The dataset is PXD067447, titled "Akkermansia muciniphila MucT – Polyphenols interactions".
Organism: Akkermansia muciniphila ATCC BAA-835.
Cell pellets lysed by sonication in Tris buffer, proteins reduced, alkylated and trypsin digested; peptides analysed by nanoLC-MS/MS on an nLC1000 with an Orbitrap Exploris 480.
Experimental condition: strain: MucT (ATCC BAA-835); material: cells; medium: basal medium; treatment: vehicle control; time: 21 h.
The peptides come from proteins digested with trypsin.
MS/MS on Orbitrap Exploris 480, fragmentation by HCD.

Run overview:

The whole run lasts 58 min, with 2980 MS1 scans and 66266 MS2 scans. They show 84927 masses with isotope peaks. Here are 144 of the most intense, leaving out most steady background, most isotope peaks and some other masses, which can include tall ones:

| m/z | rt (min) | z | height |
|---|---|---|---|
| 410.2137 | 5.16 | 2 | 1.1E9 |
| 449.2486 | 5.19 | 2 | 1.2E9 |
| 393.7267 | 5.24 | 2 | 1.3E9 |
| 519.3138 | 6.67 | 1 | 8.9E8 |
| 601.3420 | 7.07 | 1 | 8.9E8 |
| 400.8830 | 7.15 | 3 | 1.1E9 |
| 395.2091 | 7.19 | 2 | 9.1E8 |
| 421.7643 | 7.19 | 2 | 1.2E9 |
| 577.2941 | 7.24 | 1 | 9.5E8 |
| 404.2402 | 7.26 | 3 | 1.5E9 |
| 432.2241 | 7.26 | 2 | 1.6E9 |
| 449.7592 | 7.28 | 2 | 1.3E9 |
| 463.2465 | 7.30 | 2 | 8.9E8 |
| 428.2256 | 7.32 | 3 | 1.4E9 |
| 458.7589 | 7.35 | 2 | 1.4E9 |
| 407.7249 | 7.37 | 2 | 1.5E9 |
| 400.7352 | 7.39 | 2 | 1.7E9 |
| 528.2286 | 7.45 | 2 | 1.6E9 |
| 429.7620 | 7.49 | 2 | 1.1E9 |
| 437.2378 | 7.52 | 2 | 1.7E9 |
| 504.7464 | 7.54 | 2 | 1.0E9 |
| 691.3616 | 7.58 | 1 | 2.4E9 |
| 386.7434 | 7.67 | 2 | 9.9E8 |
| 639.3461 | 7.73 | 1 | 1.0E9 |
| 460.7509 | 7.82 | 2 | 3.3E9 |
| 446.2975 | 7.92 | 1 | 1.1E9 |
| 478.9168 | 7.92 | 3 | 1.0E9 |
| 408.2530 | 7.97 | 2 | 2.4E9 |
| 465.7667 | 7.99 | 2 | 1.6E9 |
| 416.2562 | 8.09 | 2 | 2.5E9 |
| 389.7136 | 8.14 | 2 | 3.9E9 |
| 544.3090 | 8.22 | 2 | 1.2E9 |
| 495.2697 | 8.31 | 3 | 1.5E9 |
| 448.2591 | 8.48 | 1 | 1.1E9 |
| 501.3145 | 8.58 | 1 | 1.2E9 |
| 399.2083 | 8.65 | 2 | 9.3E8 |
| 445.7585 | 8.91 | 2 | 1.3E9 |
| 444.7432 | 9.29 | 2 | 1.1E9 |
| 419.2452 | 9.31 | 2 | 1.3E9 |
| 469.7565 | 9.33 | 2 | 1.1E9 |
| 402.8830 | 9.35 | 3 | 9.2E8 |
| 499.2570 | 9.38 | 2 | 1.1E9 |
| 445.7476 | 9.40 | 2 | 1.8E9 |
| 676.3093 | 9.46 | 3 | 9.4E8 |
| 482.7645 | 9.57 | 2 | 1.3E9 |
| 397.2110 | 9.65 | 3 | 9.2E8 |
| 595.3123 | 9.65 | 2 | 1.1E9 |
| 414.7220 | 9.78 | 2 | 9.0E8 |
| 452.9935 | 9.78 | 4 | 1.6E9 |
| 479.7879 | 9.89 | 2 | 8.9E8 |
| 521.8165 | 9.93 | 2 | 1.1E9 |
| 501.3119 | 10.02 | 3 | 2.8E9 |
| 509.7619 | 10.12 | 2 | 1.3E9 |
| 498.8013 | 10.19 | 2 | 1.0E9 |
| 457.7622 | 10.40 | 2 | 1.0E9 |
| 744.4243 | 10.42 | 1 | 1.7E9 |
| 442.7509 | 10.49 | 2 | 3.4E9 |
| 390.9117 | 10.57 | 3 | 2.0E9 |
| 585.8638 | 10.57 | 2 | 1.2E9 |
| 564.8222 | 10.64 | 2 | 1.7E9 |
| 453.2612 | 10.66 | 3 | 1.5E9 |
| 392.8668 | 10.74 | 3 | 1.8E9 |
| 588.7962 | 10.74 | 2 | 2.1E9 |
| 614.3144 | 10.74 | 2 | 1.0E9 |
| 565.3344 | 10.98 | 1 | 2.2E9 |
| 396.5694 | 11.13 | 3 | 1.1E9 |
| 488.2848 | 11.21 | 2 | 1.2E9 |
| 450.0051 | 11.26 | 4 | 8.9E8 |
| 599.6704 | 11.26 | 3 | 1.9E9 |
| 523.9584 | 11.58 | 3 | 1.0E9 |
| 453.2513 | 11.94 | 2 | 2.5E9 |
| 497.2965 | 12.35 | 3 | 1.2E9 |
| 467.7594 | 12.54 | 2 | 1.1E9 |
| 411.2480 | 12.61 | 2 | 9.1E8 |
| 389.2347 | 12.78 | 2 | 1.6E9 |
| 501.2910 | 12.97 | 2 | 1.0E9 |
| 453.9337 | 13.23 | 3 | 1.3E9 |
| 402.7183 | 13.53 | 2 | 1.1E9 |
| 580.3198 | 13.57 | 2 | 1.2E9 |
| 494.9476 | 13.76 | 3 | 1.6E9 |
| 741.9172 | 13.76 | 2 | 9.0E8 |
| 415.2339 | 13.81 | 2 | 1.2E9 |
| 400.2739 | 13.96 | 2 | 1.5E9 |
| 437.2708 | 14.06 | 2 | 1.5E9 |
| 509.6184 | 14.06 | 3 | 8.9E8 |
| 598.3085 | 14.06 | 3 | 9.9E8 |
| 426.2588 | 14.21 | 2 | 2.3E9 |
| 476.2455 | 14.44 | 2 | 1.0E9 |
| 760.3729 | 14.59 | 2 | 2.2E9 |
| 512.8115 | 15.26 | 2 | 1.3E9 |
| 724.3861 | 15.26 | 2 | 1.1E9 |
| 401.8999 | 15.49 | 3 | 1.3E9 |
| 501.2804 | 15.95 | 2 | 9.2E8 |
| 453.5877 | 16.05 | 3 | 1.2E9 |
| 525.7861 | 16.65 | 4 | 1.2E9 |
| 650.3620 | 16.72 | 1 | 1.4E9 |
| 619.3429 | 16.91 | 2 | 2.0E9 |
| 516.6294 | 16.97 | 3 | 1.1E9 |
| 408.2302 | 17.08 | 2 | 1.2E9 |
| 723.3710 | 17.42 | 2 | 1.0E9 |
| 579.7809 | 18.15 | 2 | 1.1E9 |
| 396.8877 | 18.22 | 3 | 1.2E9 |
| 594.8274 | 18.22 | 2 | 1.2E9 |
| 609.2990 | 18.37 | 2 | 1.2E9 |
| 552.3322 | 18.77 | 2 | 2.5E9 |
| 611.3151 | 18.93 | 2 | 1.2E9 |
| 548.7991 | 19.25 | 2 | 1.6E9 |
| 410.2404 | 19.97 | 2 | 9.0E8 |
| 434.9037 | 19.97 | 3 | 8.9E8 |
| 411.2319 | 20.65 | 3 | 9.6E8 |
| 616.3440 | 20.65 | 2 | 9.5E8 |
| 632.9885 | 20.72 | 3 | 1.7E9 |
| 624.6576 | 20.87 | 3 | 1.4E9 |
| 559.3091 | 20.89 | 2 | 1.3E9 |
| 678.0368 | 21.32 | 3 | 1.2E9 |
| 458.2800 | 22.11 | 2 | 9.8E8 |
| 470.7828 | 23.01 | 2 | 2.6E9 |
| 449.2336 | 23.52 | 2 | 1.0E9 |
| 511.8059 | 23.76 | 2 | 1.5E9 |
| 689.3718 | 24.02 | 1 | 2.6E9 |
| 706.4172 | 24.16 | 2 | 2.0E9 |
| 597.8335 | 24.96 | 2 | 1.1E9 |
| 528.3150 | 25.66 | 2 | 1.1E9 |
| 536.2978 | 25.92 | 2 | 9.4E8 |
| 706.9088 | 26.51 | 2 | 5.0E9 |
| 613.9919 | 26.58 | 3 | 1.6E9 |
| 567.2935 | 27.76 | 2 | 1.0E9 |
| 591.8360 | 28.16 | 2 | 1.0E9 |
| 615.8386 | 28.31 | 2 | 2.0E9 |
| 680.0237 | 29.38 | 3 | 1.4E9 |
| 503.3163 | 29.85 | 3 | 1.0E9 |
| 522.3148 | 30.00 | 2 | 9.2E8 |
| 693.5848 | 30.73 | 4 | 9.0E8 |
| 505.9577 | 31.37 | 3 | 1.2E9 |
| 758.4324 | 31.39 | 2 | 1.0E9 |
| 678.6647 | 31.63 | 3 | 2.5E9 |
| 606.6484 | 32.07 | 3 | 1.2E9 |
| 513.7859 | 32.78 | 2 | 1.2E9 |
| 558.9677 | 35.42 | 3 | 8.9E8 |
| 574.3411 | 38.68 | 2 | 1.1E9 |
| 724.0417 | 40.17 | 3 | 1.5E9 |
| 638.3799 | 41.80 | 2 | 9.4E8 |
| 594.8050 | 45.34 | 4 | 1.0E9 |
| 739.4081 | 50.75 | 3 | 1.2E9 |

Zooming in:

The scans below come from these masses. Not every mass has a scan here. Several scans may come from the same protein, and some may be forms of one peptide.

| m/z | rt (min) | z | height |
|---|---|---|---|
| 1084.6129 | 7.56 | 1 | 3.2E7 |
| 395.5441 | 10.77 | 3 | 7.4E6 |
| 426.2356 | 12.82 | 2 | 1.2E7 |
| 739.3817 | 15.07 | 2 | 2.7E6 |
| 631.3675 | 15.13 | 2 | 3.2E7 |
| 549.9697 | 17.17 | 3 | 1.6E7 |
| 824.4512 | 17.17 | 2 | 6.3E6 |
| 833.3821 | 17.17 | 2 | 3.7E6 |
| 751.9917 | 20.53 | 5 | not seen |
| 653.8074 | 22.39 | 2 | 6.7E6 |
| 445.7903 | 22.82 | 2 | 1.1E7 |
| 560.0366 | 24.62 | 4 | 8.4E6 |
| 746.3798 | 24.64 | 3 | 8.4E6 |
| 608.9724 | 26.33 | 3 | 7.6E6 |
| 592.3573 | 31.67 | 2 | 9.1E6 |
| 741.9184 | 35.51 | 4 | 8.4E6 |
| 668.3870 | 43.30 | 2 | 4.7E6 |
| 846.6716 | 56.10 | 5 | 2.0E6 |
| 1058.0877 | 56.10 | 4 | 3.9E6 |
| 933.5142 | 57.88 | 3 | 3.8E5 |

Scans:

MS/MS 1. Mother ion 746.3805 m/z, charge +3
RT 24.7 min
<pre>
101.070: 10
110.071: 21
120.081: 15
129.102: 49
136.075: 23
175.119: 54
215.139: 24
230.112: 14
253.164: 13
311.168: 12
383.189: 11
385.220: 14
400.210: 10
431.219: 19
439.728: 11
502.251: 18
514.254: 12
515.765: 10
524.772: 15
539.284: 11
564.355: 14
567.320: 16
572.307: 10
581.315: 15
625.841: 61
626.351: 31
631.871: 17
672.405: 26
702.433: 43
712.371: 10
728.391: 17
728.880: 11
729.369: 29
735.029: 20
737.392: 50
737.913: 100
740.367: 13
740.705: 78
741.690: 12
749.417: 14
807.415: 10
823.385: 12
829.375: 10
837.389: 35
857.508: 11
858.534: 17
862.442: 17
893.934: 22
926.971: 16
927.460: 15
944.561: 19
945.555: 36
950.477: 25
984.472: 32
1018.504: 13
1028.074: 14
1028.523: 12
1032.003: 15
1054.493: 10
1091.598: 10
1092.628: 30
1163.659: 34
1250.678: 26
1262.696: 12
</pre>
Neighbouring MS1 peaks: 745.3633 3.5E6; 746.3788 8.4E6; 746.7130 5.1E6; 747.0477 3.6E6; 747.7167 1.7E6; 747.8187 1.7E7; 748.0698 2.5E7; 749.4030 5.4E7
Assignments: 175.119 y1 +R, 564.355 y4 +LLY, 862.442 y14^2, 926.971 y15^2 +E, 984.472 y16^2 +D, 385.220 b3 +IRD, 514.254 b4 +E, 439.728 b7^2 +AHR, 837.389 b14^2, 893.934 b15^2 +L, 950.477 b16^2 +L, 1032.003 b17^2 +Y, 253.164 b2-NH3, 431.219 b7-NH3^2, 740.367 precursor-H2O^3, 740.705 precursor-NH3^3, 110.071 immonium H, 120.081 immonium F, 136.075 immonium Y
Assignment: IRDEAHRFANGYNELLYR
Conf.: very likely, 90%
Protein: Excinuclease ABC C subunit domain protein (Amuc_1237, B2URH7)

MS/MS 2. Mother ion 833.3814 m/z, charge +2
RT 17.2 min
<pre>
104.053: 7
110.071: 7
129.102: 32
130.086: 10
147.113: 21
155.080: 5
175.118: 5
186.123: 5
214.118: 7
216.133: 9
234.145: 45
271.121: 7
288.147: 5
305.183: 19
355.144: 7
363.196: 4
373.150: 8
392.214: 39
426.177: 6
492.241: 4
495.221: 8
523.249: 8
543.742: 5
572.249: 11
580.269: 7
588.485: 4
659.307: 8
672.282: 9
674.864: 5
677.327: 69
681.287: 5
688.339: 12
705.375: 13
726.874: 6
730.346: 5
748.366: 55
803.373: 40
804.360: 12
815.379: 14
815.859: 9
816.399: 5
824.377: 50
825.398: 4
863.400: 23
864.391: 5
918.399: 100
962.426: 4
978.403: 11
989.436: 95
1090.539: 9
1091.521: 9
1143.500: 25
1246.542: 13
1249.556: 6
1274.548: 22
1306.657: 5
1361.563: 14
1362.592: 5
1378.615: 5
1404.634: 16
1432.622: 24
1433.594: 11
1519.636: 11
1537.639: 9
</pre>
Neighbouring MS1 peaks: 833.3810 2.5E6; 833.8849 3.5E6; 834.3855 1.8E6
Assignments: 147.113 y1 +K, 234.145 y2 +S, 305.183 y3 +A, 392.214 y4 +S, 523.249 y5 +M, 580.269 y6 +G, 677.327 y7 +P, 748.366 y8 +A, 863.400 y9 +D, 978.403 y10 +D, 1091.521 y11 +L, 1249.556 y13 +SA, 1378.615 y14 +E, 288.147 b2 +MR, 688.339 b6, 803.373 b7 +D, 918.399 b8 +D, 989.436 b9 +A, 495.221 b9^2, 543.742 b10^2 +P, 1143.500 b11 +G, 572.249 b11^2, 1274.548 b12 +M, 1361.563 b13 +S, 681.287 b13^2, 1432.622 b14 +A, 1519.636 b15 +S, 129.102 y1-H2O, 130.086 y1-NH3, 216.133 y2-H2O, 659.307 y7-H2O, 730.346 y8-H2O, 271.121 b2-NH3, 672.282 b13-H2O^2, 824.377 precursor-H2O^2, 155.080 int(PG), 373.150 int(PGMS), 104.053 immonium M
Assignment: MRESALDDAPGMSASK
Conf.: near certain, 99%
Protein: Excinuclease ABC C subunit domain protein (Amuc_1237, B2URH7)

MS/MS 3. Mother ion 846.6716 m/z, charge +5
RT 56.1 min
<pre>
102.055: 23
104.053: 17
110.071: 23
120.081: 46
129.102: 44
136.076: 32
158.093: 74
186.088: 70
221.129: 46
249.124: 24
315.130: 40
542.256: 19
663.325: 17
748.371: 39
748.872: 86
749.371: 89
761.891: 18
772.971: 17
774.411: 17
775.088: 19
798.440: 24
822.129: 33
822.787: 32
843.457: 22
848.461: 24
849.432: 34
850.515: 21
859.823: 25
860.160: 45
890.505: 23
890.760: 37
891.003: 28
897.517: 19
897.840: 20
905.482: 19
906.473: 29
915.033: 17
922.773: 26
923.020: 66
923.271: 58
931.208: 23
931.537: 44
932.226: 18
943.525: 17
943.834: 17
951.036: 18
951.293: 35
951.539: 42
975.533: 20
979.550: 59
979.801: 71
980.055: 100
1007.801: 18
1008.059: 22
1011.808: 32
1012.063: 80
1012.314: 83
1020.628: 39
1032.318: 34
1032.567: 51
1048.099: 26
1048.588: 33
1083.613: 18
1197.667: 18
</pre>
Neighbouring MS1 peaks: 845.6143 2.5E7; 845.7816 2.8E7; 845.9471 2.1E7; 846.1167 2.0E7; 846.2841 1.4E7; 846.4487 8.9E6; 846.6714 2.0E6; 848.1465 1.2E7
Assignments: 850.515 y7, 1020.628 y9 +GL, 772.971 y14^2, 915.033 y17^2 +IGN, 979.550 y18^2 +E, 1048.099 y19^2 +H, 1083.613 y20^2 +A, 798.440 y23^3 +AGV, 822.129 y24^3 +A, 859.823 y25^3 +L, 897.517 y26^3 +L, 931.208 y27^3 +T, 186.088 b2 +NA, 315.130 b3 +E, 542.256 b5 +NL, 663.325 b12^2, 1032.567 b20^2, 761.891 b14-NH3^2, 158.093 a2, 102.055 immonium E, 110.071 immonium H, 860.160 y25^3 M+1, 931.537 y27^3 M+1, 980.055 y18^2 M+1
Assignment: NAENLEAERLNALTLLAAGVAHEIGNPLNSIGLHLQLLAR
Conf.: toss-up, 45%
Competing matches: NAENIEAERLNALTLLAAGVAHEIGNPLNSIGLHLQLLAR, toss-up, 45%
The sequence fits with Ile and with Leu.
Protein: histidine kinase (Amuc_0311, B2UMU7)

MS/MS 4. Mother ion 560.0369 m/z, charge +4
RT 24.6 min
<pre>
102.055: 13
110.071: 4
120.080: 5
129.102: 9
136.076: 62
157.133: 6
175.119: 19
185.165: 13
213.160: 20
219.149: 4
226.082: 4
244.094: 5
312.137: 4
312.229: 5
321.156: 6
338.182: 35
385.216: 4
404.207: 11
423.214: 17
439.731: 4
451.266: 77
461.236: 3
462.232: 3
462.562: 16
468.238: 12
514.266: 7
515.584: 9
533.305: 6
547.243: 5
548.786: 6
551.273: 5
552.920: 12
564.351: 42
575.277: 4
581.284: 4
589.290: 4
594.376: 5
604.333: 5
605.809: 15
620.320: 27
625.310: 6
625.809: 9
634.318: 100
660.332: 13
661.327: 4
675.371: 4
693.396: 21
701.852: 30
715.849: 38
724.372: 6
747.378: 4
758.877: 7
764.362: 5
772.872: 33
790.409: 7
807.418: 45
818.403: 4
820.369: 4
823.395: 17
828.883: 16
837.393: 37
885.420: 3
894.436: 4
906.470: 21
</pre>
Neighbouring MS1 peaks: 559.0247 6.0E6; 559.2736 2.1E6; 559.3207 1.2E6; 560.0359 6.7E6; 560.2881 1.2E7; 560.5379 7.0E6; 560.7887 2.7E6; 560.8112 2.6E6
Same neutral mass as scan 1, at another charge and at about the same time. Shared peaks include that scan's b3, b4, b7^2, b14^2, y1 and y4.
Assignments: 175.119 y1 +R, 338.182 y2 +Y, 451.266 y3 +L, 564.351 y4 +L, 693.396 y5 +E, 385.216 b3 +IRD, 514.266 b4 +E, 439.731 b7^2 +AHR, 548.786 b9^2 +FA, 605.809 b10^2 +N, 404.207 b10^3, 634.318 b11^2 +G, 423.214 b11^3, 715.849 b12^2 +Y, 772.872 b13^2 +N, 515.584 b13^3, 837.393 b14^2 +E, 321.156 y2-NH3, 790.409 y6-NH3, 818.403 y13-NH3^2, 625.310 b11-H2O^2, 625.809 b11-NH3^2, 764.362 b13-NH3^2, 828.883 b14-NH3^2, 885.420 b15-NH3^2, 226.082 int(NE-H2O), 244.094 int(NE), 102.055 immonium E, 110.071 immonium H, 120.080 immonium F, 136.076 immonium Y
Assignment: IRDEAHRFANGYNELLYR
Conf.: near certain, 99%
Protein: Excinuclease ABC C subunit domain protein (Amuc_1237, B2URH7)

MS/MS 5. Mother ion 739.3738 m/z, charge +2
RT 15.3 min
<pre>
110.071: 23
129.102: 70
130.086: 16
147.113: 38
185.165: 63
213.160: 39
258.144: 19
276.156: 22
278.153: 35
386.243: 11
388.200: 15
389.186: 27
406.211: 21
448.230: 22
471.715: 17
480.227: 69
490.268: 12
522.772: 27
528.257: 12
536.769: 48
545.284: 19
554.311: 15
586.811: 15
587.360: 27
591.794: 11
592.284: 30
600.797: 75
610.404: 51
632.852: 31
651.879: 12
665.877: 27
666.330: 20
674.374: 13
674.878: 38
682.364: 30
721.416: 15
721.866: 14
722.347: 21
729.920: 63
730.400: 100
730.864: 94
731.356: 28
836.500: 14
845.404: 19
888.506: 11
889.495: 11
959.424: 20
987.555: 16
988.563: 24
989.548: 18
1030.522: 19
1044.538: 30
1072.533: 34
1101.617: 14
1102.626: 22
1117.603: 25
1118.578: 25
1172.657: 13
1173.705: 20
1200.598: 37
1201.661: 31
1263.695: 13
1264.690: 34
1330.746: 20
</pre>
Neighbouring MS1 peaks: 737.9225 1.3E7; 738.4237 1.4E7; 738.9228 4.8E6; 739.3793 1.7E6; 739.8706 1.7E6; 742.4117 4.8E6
Assignments: 147.113 y1 +K, 278.153 y2 +M, 406.211 y3 +Q, 1030.522 y8, 448.230 b3 +QYR, 545.284 b4 +P, 845.404 b6 +HY, 480.227 b7^2 +N, 1072.533 b8 +I, 536.769 b8^2, 1200.598 b9 +Q, 600.797 b9^2, 129.102 y1-H2O, 130.086 y1-NH3, 388.200 y3-H2O, 389.186 y3-NH3, 528.257 b4-NH3, 471.715 b7-NH3^2, 591.794 b9-H2O^2, 592.284 b9-NH3^2, 1044.538 a8, 730.864 precursor-NH3^2, 110.071 immonium H
Assignment: QYRPHYNIQMK
Conf.: near certain, 99%
Protein: Excinuclease ABC C subunit domain protein (Amuc_1237, B2URH7)

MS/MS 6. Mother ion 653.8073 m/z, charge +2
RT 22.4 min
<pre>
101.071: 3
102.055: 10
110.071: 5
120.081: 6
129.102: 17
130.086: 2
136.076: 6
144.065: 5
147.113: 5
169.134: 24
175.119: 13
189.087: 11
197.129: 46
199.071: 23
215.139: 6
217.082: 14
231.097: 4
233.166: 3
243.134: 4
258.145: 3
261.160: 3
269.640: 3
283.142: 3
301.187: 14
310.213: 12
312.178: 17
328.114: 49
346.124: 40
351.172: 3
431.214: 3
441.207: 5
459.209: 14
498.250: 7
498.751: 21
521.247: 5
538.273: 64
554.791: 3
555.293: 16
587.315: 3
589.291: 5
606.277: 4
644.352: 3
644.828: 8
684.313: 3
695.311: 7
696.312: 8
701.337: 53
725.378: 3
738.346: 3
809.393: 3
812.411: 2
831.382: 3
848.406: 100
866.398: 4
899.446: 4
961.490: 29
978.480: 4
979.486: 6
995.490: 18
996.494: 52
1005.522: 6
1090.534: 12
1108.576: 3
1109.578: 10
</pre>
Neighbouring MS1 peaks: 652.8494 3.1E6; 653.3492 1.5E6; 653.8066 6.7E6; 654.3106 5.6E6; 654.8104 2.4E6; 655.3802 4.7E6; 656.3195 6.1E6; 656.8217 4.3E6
Assignments: 175.119 y1 +R, 312.178 y2 +H, 538.273 y4 +PE, 701.337 y5 +Y, 351.172 y5^2, 848.406 y6 +F, 961.490 y7 +I, 1090.534 y8 +E, 217.082 b2 +DT, 346.124 b3 +E, 459.209 b4 +I, 606.277 b5 +F, 866.398 b7 +YP, 521.247 y4-NH3, 684.313 y5-NH3, 831.382 y6-NH3, 199.071 b2-H2O, 328.114 b3-H2O, 189.087 a2, 431.214 a4, 215.139 int(EI-CO), 231.097 int(TE), 233.166 int(IF-CO), 243.134 int(EI), 261.160 int(IF), 102.055 immonium E, 110.071 immonium H, 120.081 immonium F, 136.076 immonium Y
Assignment: DTEIFYPEHR
Conf.: near certain, 99%
Protein: histidine kinase (Amuc_0311, B2UMU7)

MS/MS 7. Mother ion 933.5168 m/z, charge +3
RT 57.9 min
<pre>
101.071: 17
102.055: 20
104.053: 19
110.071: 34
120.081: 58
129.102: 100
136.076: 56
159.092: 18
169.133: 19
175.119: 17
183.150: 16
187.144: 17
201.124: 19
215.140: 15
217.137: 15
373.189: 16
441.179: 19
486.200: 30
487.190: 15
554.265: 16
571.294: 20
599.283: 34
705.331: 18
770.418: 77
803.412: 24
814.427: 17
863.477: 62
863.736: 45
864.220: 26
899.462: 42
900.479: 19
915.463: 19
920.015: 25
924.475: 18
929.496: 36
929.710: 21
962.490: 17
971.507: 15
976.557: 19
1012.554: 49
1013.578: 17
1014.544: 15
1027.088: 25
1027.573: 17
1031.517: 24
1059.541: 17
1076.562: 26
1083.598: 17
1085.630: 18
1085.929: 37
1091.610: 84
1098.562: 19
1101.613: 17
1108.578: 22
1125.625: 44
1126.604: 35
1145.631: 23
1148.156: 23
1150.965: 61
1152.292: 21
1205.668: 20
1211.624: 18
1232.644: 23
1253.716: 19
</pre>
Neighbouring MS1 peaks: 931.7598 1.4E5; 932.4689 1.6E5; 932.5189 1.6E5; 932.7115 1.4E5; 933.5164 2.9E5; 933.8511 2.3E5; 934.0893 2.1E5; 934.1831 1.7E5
Assignments: 175.119 y1 +R, 770.418 y6, 899.462 y7 +E, 1012.554 y8 +L, 1125.625 y9 +L, 1253.716 y10 +K, 863.477 y14^2, 920.015 y15^2 +L, 976.557 y16^2 +I, 1027.088 y17^2 +T, 1091.610 y18^2 +E, 1148.156 y19^2 +I, 486.200 b4-H2O, 487.190 b4-NH3, 599.283 b5-H2O, 102.055 a1, 101.071 immonium Q, 104.053 immonium M, 136.076 immonium Y
Assignment: EPYNIETILMEVLKLLEPEIQQR
Conf.: very likely, 90%
Protein: histidine kinase (Amuc_0311, B2UMU7)

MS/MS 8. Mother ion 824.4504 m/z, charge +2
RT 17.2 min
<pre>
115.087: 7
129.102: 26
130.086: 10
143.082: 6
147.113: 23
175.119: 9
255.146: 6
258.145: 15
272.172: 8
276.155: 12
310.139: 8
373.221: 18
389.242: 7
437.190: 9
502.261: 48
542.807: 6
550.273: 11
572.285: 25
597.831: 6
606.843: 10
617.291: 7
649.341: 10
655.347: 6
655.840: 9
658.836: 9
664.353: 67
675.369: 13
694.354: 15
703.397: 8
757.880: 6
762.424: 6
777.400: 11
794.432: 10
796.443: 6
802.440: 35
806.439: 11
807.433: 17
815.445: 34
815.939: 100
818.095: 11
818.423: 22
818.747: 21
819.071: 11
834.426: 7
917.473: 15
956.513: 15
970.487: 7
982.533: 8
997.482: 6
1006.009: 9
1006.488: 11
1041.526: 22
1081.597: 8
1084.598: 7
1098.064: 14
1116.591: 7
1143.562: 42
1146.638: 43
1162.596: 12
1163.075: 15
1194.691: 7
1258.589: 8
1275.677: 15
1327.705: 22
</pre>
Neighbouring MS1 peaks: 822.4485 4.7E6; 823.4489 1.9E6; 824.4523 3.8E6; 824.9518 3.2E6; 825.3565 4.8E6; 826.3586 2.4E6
Assignments: 175.119 y1 +R, 272.172 y2 +P, 373.221 y3 +T, 502.261 y4 +E, 617.291 y5 +D, 703.397 y12^2, 437.190 b4, 550.273 b5 +L, 649.341 b6 +V, 762.424 b7 +L, 1146.638 b10 +IRD, 1275.677 b11 +E, 255.146 y2-NH3, 982.533 y8-NH3, 1081.597 y9-NH3, 1194.691 y10-NH3, 815.445 precursor-H2O^2, 815.939 precursor-NH3^2
Assignment: NQGHLVLIRDETPR
Conf.: near certain, 99%
Protein: histidine kinase (Amuc_0311, B2UMU7)

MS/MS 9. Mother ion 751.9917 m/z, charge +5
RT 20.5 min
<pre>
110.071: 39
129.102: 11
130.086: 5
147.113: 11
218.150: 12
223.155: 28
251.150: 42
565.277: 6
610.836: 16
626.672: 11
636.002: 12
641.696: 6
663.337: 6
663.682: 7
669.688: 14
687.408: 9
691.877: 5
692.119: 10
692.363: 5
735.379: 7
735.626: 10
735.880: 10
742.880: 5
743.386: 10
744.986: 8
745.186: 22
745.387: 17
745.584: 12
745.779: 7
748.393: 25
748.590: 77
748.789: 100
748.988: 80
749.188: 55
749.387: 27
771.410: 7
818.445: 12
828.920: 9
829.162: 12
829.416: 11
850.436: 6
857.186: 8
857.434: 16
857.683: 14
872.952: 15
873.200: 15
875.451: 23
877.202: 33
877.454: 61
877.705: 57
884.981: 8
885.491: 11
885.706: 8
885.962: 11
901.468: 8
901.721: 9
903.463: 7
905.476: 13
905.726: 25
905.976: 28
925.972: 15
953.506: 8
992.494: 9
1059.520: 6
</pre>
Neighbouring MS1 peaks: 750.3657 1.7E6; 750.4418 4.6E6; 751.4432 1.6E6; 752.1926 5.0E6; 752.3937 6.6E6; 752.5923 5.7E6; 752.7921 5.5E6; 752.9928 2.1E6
Assignments: none
Assignment: not identified

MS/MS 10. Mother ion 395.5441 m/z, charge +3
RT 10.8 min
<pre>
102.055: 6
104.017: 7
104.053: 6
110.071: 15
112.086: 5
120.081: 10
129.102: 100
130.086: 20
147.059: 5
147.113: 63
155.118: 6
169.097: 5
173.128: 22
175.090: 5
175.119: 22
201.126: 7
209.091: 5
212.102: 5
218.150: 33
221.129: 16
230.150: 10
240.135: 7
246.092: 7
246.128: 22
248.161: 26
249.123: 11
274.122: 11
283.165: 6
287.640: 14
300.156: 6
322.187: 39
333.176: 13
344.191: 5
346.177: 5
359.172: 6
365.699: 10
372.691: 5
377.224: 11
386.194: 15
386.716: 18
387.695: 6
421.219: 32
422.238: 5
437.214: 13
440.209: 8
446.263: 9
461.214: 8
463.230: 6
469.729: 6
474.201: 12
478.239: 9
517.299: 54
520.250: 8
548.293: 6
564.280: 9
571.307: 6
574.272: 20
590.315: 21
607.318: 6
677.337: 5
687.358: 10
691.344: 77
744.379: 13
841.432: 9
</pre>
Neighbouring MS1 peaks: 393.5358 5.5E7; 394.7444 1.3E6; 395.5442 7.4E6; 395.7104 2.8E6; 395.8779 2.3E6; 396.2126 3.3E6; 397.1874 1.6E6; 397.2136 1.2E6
Assignments: 175.119 y1 +R, 322.187 y2 +F, 437.214 y3 +D, 574.272 y4 +H, 287.640 y4^2, 687.358 y5 +I, 744.379 y6 +G, 372.691 y6^2, 841.432 y7 +P, 421.219 y7^2, 478.239 y8^2 +N, 230.150 b2 +TK, 344.191 b3 +N, 221.129 b4^2 +P, 469.729 y8-NH3^2, 365.699 b7-H2O^2, 520.250 int(PGIHD), 110.071 immonium H, 112.086 immonium R-NH3, 120.081 immonium F
Assignment: TKNPGIHDFR
Conf.: near certain, 99%
Protein: Excinuclease ABC C subunit domain protein (Amuc_1237, B2URH7)

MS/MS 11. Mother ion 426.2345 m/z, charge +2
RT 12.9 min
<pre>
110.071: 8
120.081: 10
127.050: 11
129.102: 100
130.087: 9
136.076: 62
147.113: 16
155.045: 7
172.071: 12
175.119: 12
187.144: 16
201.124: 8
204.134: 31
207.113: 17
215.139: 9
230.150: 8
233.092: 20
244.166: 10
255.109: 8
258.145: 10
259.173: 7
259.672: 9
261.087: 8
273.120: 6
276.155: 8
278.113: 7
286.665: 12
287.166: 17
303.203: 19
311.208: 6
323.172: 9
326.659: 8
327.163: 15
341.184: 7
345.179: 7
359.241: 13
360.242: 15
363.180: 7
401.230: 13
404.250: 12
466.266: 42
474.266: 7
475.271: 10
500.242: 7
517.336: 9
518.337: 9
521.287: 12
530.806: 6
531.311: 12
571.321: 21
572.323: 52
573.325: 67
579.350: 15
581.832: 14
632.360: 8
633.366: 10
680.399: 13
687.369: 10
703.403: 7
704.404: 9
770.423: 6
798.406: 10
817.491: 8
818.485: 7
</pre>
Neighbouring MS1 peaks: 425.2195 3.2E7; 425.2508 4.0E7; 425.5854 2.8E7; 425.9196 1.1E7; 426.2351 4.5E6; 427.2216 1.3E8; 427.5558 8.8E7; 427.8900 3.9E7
Assignments: 147.113 y1 +K, 204.134 y2 +G, 303.203 y3 +V, 466.266 y4 +Y, 579.350 y5 +I, 680.399 y6 +T, 172.071 b2 +GN, 273.120 b3 +T, 129.102 y1-H2O, 130.087 y1-NH3, 155.045 b2-NH3, 255.109 b3-H2O, 136.076 immonium Y
Assignment: GNTIYVGK
Conf.: near certain, 99%
Protein: Excinuclease ABC C subunit domain protein (Amuc_1237, B2URH7)
Probably co-isolated: ITKDLADLKEK, charge 3, m/z 425.25; its peaks: 215.139 b2, 276.155 y2, 404.250 y3, 517.336 y4, 632.360 y5, 703.403 y6

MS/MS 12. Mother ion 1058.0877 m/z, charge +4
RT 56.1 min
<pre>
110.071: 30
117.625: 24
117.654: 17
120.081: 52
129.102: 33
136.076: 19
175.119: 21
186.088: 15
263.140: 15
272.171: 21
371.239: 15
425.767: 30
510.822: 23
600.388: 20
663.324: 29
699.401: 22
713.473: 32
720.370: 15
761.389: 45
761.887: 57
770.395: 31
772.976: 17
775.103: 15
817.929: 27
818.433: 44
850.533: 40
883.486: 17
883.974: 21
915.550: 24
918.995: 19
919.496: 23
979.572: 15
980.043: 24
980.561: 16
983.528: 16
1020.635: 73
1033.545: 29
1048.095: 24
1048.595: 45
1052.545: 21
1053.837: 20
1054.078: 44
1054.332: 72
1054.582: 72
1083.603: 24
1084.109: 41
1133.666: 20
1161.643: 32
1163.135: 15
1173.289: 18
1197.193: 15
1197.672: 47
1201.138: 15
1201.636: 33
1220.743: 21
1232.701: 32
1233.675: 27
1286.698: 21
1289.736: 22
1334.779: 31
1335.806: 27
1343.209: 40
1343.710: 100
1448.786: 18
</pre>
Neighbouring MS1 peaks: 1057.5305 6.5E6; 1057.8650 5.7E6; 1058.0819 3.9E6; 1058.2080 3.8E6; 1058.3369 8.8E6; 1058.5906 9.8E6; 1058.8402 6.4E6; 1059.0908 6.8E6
Assignments: 175.119 y1 +R, 600.388 y5, 713.473 y6 +L, 850.533 y7 +H, 425.767 y7^2, 1020.635 y9 +GL, 510.822 y9^2, 1220.743 y11 +SI, 1334.779 y12 +N, 772.976 y14^2 +PL, 979.572 y18^2, 1048.095 y19^2 +H, 1083.603 y20^2 +A, 1161.643 y22^2 +GV, 1197.193 y23^2 +A, 1232.701 y24^2 +A, 186.088 b2 +NA, 663.324 b12^2, 770.395 b14^2 +LT, 883.486 b16^2 +LL, 918.995 b17^2 +A, 1201.138 b23^2, 1343.209 b26^2 +IGN, 761.389 b14-H2O^2, 761.887 b14-NH3^2, 817.929 b15-H2O^2, 818.433 b15-NH3^2, 1053.837 precursor-NH3^4, 110.071 immonium H, 919.496 b17^2 M+1, 1048.595 y19^2 M+1, 1084.109 y20^2 M+1, 1201.636 b23^2 M+1, 1343.710 b26^2 M+1
Assignment: NAENLEAERLNALTLLAAGVAHEIGNPLNSIGLHLQLLAR
Conf.: toss-up, 45%
Competing matches: NAENIEAERLNALTLLAAGVAHEIGNPLNSIGLHLQLLAR, toss-up, 45%
The sequence fits with Ile and with Leu.
Protein: histidine kinase (Amuc_0311, B2UMU7)

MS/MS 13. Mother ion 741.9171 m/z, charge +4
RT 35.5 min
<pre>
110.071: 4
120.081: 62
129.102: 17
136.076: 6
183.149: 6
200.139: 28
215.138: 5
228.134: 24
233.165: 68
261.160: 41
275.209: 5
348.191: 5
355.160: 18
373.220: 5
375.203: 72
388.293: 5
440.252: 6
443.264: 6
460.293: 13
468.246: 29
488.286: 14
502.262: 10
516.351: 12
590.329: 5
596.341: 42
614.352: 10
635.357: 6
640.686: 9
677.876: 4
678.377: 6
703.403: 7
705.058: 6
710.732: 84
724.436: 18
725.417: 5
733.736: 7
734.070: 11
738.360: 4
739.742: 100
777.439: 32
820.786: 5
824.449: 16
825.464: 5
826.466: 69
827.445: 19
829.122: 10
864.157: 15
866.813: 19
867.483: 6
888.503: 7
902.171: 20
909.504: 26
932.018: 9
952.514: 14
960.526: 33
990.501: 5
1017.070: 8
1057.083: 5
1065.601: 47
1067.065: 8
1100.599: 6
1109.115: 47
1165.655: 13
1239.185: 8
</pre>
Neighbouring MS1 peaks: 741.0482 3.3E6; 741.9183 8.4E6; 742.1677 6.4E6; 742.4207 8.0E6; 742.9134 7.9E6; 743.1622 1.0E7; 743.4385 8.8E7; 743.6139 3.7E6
Against scan 8, this peptide measures about 1316.75 Da heavier. Shared peaks include scan 8's y3, y4 and y12^2.
Assignments: 373.220 y3 +TPR, 502.262 y4 +E, 703.403 y12^2, 824.449 y14^2 +NQ, 888.503 y15^2 +K, 932.018 y16^2 +S, 960.526 y17^2 +G, 640.686 y17^3, 1017.070 y18^2 +I, 678.377 y18^3, 1065.601 y19^2 +P, 710.732 y19^3, 1109.115 y20^2 +S, 739.742 y20^3, 1165.655 y21^2 +I, 777.439 y21^3, 1239.185 y22^2 +F, 826.466 y22^3, 864.157 y23^3 +I, 902.171 y24^3 +N, 261.160 b2 +FL, 375.203 b3 +N, 488.286 b4 +I, 635.357 b5 +F, 1057.083 y19-NH3^2, 1100.599 y20-NH3^2, 233.165 a2, 460.293 a4, 200.139 int(LN-CO), 228.134 int(LN), 348.191 int(FIS), 110.071 immonium H, 120.081 immonium F
Assignment: FLNIFISPIGSKNQGHLVLIRDETPR
Conf.: near certain, 99%
Protein: histidine kinase (Amuc_0311, B2UMU7)

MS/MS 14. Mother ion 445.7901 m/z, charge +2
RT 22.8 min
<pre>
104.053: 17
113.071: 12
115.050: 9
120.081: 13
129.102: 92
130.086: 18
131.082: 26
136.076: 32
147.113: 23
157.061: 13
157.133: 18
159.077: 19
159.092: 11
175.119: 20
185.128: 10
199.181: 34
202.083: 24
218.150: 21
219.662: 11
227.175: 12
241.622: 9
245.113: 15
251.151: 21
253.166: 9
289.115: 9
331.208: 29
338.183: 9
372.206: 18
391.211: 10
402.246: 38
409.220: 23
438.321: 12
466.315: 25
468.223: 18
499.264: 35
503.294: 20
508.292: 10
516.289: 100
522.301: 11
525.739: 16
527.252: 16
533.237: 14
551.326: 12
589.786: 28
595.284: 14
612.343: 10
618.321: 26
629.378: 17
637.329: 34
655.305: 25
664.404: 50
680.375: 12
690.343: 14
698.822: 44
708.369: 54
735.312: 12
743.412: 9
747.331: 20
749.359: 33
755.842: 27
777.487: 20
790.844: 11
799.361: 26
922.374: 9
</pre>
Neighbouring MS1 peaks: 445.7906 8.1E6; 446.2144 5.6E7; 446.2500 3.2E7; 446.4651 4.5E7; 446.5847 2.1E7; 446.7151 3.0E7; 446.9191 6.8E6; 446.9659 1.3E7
Assignments: 147.113 y1 +K, 664.404 y5, 777.487 y6 +L, 227.175 b2 +LL, 129.102 y1-H2O, 130.086 y1-NH3, 199.181 a2, 120.081 immonium F
Assignment: LLLEKFK
Conf.: very likely, 90%
Protein: Excinuclease ABC C subunit domain protein (Amuc_1237, B2URH7)
Probably co-isolated: IHSAIDALNAGVR, charge 3, m/z 446.25; its peaks: 175.119 y1, 251.151 b2, 331.208 y3, 338.183 b3, 402.246 y4, 409.220 b4, 516.289 y5, 522.301 b5, 629.378 y6, 637.329 b6, 708.369 b7

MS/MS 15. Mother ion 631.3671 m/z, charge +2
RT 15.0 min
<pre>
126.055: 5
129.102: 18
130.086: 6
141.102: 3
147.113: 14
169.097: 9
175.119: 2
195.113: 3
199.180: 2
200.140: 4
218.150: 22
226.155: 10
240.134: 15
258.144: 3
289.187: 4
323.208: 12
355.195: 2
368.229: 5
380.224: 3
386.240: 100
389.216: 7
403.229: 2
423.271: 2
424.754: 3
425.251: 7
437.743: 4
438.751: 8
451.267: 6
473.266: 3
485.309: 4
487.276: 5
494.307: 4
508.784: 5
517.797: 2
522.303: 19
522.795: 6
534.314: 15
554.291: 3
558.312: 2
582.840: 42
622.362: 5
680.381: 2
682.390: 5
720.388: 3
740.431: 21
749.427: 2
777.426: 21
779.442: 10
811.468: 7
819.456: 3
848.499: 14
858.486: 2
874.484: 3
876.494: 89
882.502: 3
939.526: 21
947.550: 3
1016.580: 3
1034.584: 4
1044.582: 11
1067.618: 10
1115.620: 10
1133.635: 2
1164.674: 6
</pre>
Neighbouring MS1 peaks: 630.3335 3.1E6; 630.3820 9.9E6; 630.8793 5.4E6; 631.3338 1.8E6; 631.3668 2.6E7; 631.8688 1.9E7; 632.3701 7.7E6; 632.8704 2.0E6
Assignments: 147.113 y1 +K, 779.442 y6, 876.494 y7 +P, 438.751 y7^2, 258.144 b2 +K[Acetyl]S, 386.240 b3 +K, 1115.620 b9, 558.312 b9^2, 129.102 y1-H2O, 130.086 y1-NH3, 858.486 y7-H2O, 240.134 b2-H2O, 368.229 b3-H2O, 622.362 precursor-H2O^2, 141.102 int(PA-CO), 169.097 int(PA), 226.155 int(KP)
Assignment: K[Acetyl]SKPAELYRK
Conf.: toss-up, 40%
Protein: Uncharacterized protein (CXU22_02950, A0A2N8HER8), if the peptide is right

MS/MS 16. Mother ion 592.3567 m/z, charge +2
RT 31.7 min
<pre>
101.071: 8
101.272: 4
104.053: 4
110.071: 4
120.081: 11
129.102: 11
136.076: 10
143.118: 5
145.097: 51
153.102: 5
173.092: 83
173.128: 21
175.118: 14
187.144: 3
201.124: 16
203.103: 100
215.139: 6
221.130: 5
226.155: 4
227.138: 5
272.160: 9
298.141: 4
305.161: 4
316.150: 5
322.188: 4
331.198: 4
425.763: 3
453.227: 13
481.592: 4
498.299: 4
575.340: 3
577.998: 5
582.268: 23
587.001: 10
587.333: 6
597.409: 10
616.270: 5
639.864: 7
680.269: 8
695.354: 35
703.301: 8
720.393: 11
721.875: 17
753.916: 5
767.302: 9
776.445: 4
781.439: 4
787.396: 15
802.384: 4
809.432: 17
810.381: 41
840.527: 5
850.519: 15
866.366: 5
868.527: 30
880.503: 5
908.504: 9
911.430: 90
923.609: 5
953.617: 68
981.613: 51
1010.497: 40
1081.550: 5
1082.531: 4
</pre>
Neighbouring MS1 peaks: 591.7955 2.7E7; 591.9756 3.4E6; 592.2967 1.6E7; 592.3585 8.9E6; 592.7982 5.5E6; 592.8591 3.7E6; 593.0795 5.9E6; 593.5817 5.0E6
Assignments: 203.103 y2 +PS, 215.139 b2 +TI, 597.409 b5 +RLL, 868.527 b8 +PSS, 981.613 b9 +I, 850.519 b8-H2O, 425.763 b8-H2O^2, 187.144 a2, 840.527 a8, 953.617 a9
Assignment: TIRLLPSSIPS
Conf.: very likely, 90%
Protein: histidine kinase (Amuc_0311, B2UMU7)
Probably co-isolated: TAVTDIEMFR, charge 2, m/z 591.80; its peaks: 173.092 b2, 175.118 y1, 272.160 b3, 322.188 y2, 453.227 y3, 582.268 y4, 695.354 y5, 810.381 y6, 911.430 y7, 1010.497 y8

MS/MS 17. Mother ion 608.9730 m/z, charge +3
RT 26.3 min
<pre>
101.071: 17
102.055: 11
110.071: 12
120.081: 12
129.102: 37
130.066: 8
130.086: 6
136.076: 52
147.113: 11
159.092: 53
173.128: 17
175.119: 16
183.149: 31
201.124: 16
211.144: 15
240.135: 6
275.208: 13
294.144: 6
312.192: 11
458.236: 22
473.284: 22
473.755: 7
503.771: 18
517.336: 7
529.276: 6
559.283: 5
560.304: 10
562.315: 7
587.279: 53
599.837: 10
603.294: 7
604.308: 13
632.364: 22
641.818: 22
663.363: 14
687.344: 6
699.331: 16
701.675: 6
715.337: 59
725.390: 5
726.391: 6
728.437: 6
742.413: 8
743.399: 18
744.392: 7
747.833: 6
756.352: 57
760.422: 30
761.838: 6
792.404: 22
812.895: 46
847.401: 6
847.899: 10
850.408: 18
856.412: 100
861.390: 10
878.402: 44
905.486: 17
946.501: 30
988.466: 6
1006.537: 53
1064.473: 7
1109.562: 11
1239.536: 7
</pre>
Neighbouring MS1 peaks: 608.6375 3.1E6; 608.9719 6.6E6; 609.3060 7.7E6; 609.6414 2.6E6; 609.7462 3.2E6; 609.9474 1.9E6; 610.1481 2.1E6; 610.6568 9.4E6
Assignments: 175.119 y1 +R, 473.284 y4 +QAV, 641.818 y10^2, 699.331 y11^2 +D, 756.352 y12^2 +N, 812.895 y13^2 +I, 856.412 y14^2 +S, 201.124 b2 +IS, 747.833 y12-NH3^2, 847.401 y14-H2O^2, 847.899 y14-NH3^2, 173.128 a2, 603.294 precursor-NH3^3, 101.071 immonium Q, 120.081 immonium F, 136.076 immonium Y
Assignment: ISINDYNRNFDQAVR
Conf.: near certain, 99%
Protein: Excinuclease ABC C subunit domain protein (Amuc_1237, B2URH7)
Probably co-isolated: RETAEQYWQDLEKK, charge 3, m/z 608.64; its peaks: 147.113 y1, 275.208 y2, 458.236 b4, 517.336 y4, 587.279 b5, 632.364 y5, 715.337 b6, 760.422 y6, 878.402 b7, 946.501 y7, 1064.473 b8, 1109.562 y8

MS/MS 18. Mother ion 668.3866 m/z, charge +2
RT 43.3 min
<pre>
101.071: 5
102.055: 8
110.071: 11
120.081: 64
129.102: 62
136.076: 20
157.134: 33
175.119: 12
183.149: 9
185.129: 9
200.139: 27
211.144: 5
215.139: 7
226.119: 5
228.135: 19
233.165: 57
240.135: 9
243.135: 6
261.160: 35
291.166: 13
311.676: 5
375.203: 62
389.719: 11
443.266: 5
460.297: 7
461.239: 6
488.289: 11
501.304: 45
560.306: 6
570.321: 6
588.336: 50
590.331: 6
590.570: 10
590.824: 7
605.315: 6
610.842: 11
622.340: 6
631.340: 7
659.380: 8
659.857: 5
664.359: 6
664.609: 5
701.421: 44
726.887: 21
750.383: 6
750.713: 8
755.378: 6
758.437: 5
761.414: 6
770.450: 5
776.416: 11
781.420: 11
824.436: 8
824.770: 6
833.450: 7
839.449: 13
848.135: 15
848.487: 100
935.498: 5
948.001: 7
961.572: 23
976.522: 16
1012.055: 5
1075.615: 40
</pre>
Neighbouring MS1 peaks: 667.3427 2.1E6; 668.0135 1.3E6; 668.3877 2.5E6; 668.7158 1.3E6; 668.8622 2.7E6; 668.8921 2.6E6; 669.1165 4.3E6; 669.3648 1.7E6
Against scan 13, this peptide measures about 1628.88 Da lighter. The peaks in common include that scan's b2, b3 and b4.
Assignments: 291.166 y3 +GSK, 501.304 y5 +PI, 588.336 y6 +S, 701.421 y7 +I, 848.487 y8 +F, 961.572 y9 +I, 1075.615 y10 +N, 261.160 b2 +FL, 375.203 b3 +N, 488.289 b4 +I, 129.102 y1-H2O, 570.321 y6-H2O, 233.165 a2, 659.380 precursor-H2O^2, 183.149 int(PI-CO), 200.139 int(LN-CO), 211.144 int(PI), 228.135 int(LN), 120.081 immonium F
Assignment: FLNIFISPIGSK
Conf.: near certain, 99%
Protein: histidine kinase (Amuc_0311, B2UMU7)

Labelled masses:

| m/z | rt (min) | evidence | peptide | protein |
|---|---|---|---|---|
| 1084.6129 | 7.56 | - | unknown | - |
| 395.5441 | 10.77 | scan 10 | TKNPGIHDFR | Excinuclease ABC C subunit domain protein (B2URH7) |
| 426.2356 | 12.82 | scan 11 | GNTIYVGK | Excinuclease ABC C subunit domain protein (B2URH7) |
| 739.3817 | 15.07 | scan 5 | QYRPHYNIQMK | Excinuclease ABC C subunit domain protein (B2URH7) |
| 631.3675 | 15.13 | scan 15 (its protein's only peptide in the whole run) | K[Acetyl]SKPAELYRK (only a guess) | Uncharacterized protein (A0A2N8HER8), if the peptide is right (rests on one peptide) |
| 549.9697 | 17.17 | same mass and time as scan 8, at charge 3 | NQGHLVLIRDETPR | histidine kinase (B2UMU7) |
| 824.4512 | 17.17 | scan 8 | NQGHLVLIRDETPR | histidine kinase (B2UMU7) |
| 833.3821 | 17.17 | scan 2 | MRESALDDAPGMSASK | Excinuclease ABC C subunit domain protein (B2URH7) |
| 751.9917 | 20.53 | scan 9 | unknown | - |
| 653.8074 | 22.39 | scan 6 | DTEIFYPEHR | histidine kinase (B2UMU7) |
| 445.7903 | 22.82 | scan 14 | LLLEKFK | Excinuclease ABC C subunit domain protein (B2URH7) |
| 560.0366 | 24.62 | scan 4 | IRDEAHRFANGYNELLYR | Excinuclease ABC C subunit domain protein (B2URH7) |
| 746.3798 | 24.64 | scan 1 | IRDEAHRFANGYNELLYR | Excinuclease ABC C subunit domain protein (B2URH7) |
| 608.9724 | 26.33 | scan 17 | ISINDYNRNFDQAVR | Excinuclease ABC C subunit domain protein (B2URH7) |
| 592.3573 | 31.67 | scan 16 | TIRLLPSSIPS | histidine kinase (B2UMU7) |
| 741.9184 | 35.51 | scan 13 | FLNIFISPIGSKNQGHLVLIRDETPR | histidine kinase (B2UMU7) |
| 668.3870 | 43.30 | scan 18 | FLNIFISPIGSK | histidine kinase (B2UMU7) |
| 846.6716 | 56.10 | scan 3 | NAENLEAERLNALTLLAAGVAHEIGNPLNSIGLHLQLLAR (I or L uncertain) | histidine kinase (B2UMU7) |
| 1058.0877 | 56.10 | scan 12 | NAENLEAERLNALTLLAAGVAHEIGNPLNSIGLHLQLLAR (I or L uncertain) | histidine kinase (B2UMU7) |
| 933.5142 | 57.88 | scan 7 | EPYNIETILMEVLKLLEPEIQQR | histidine kinase (B2UMU7) |

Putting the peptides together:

- Scans 1, 2, 4, 5, 10, 11, 14 and 17: 7 peptides of Excinuclease ABC C subunit domain protein (Amuc_1237, B2URH7). These scans cover residues 6-13, 68-78, 138-147, 165-179, 417-434, 437-452 and 455-461 of its 498 residues.
- Scans 3, 6, 7, 8, 12, 13, 16 and 18: 7 peptides of histidine kinase (Amuc_0311, B2UMU7). These scans cover residues 101-136, 140-179, 225-247 and 373-383 of its 383 residues.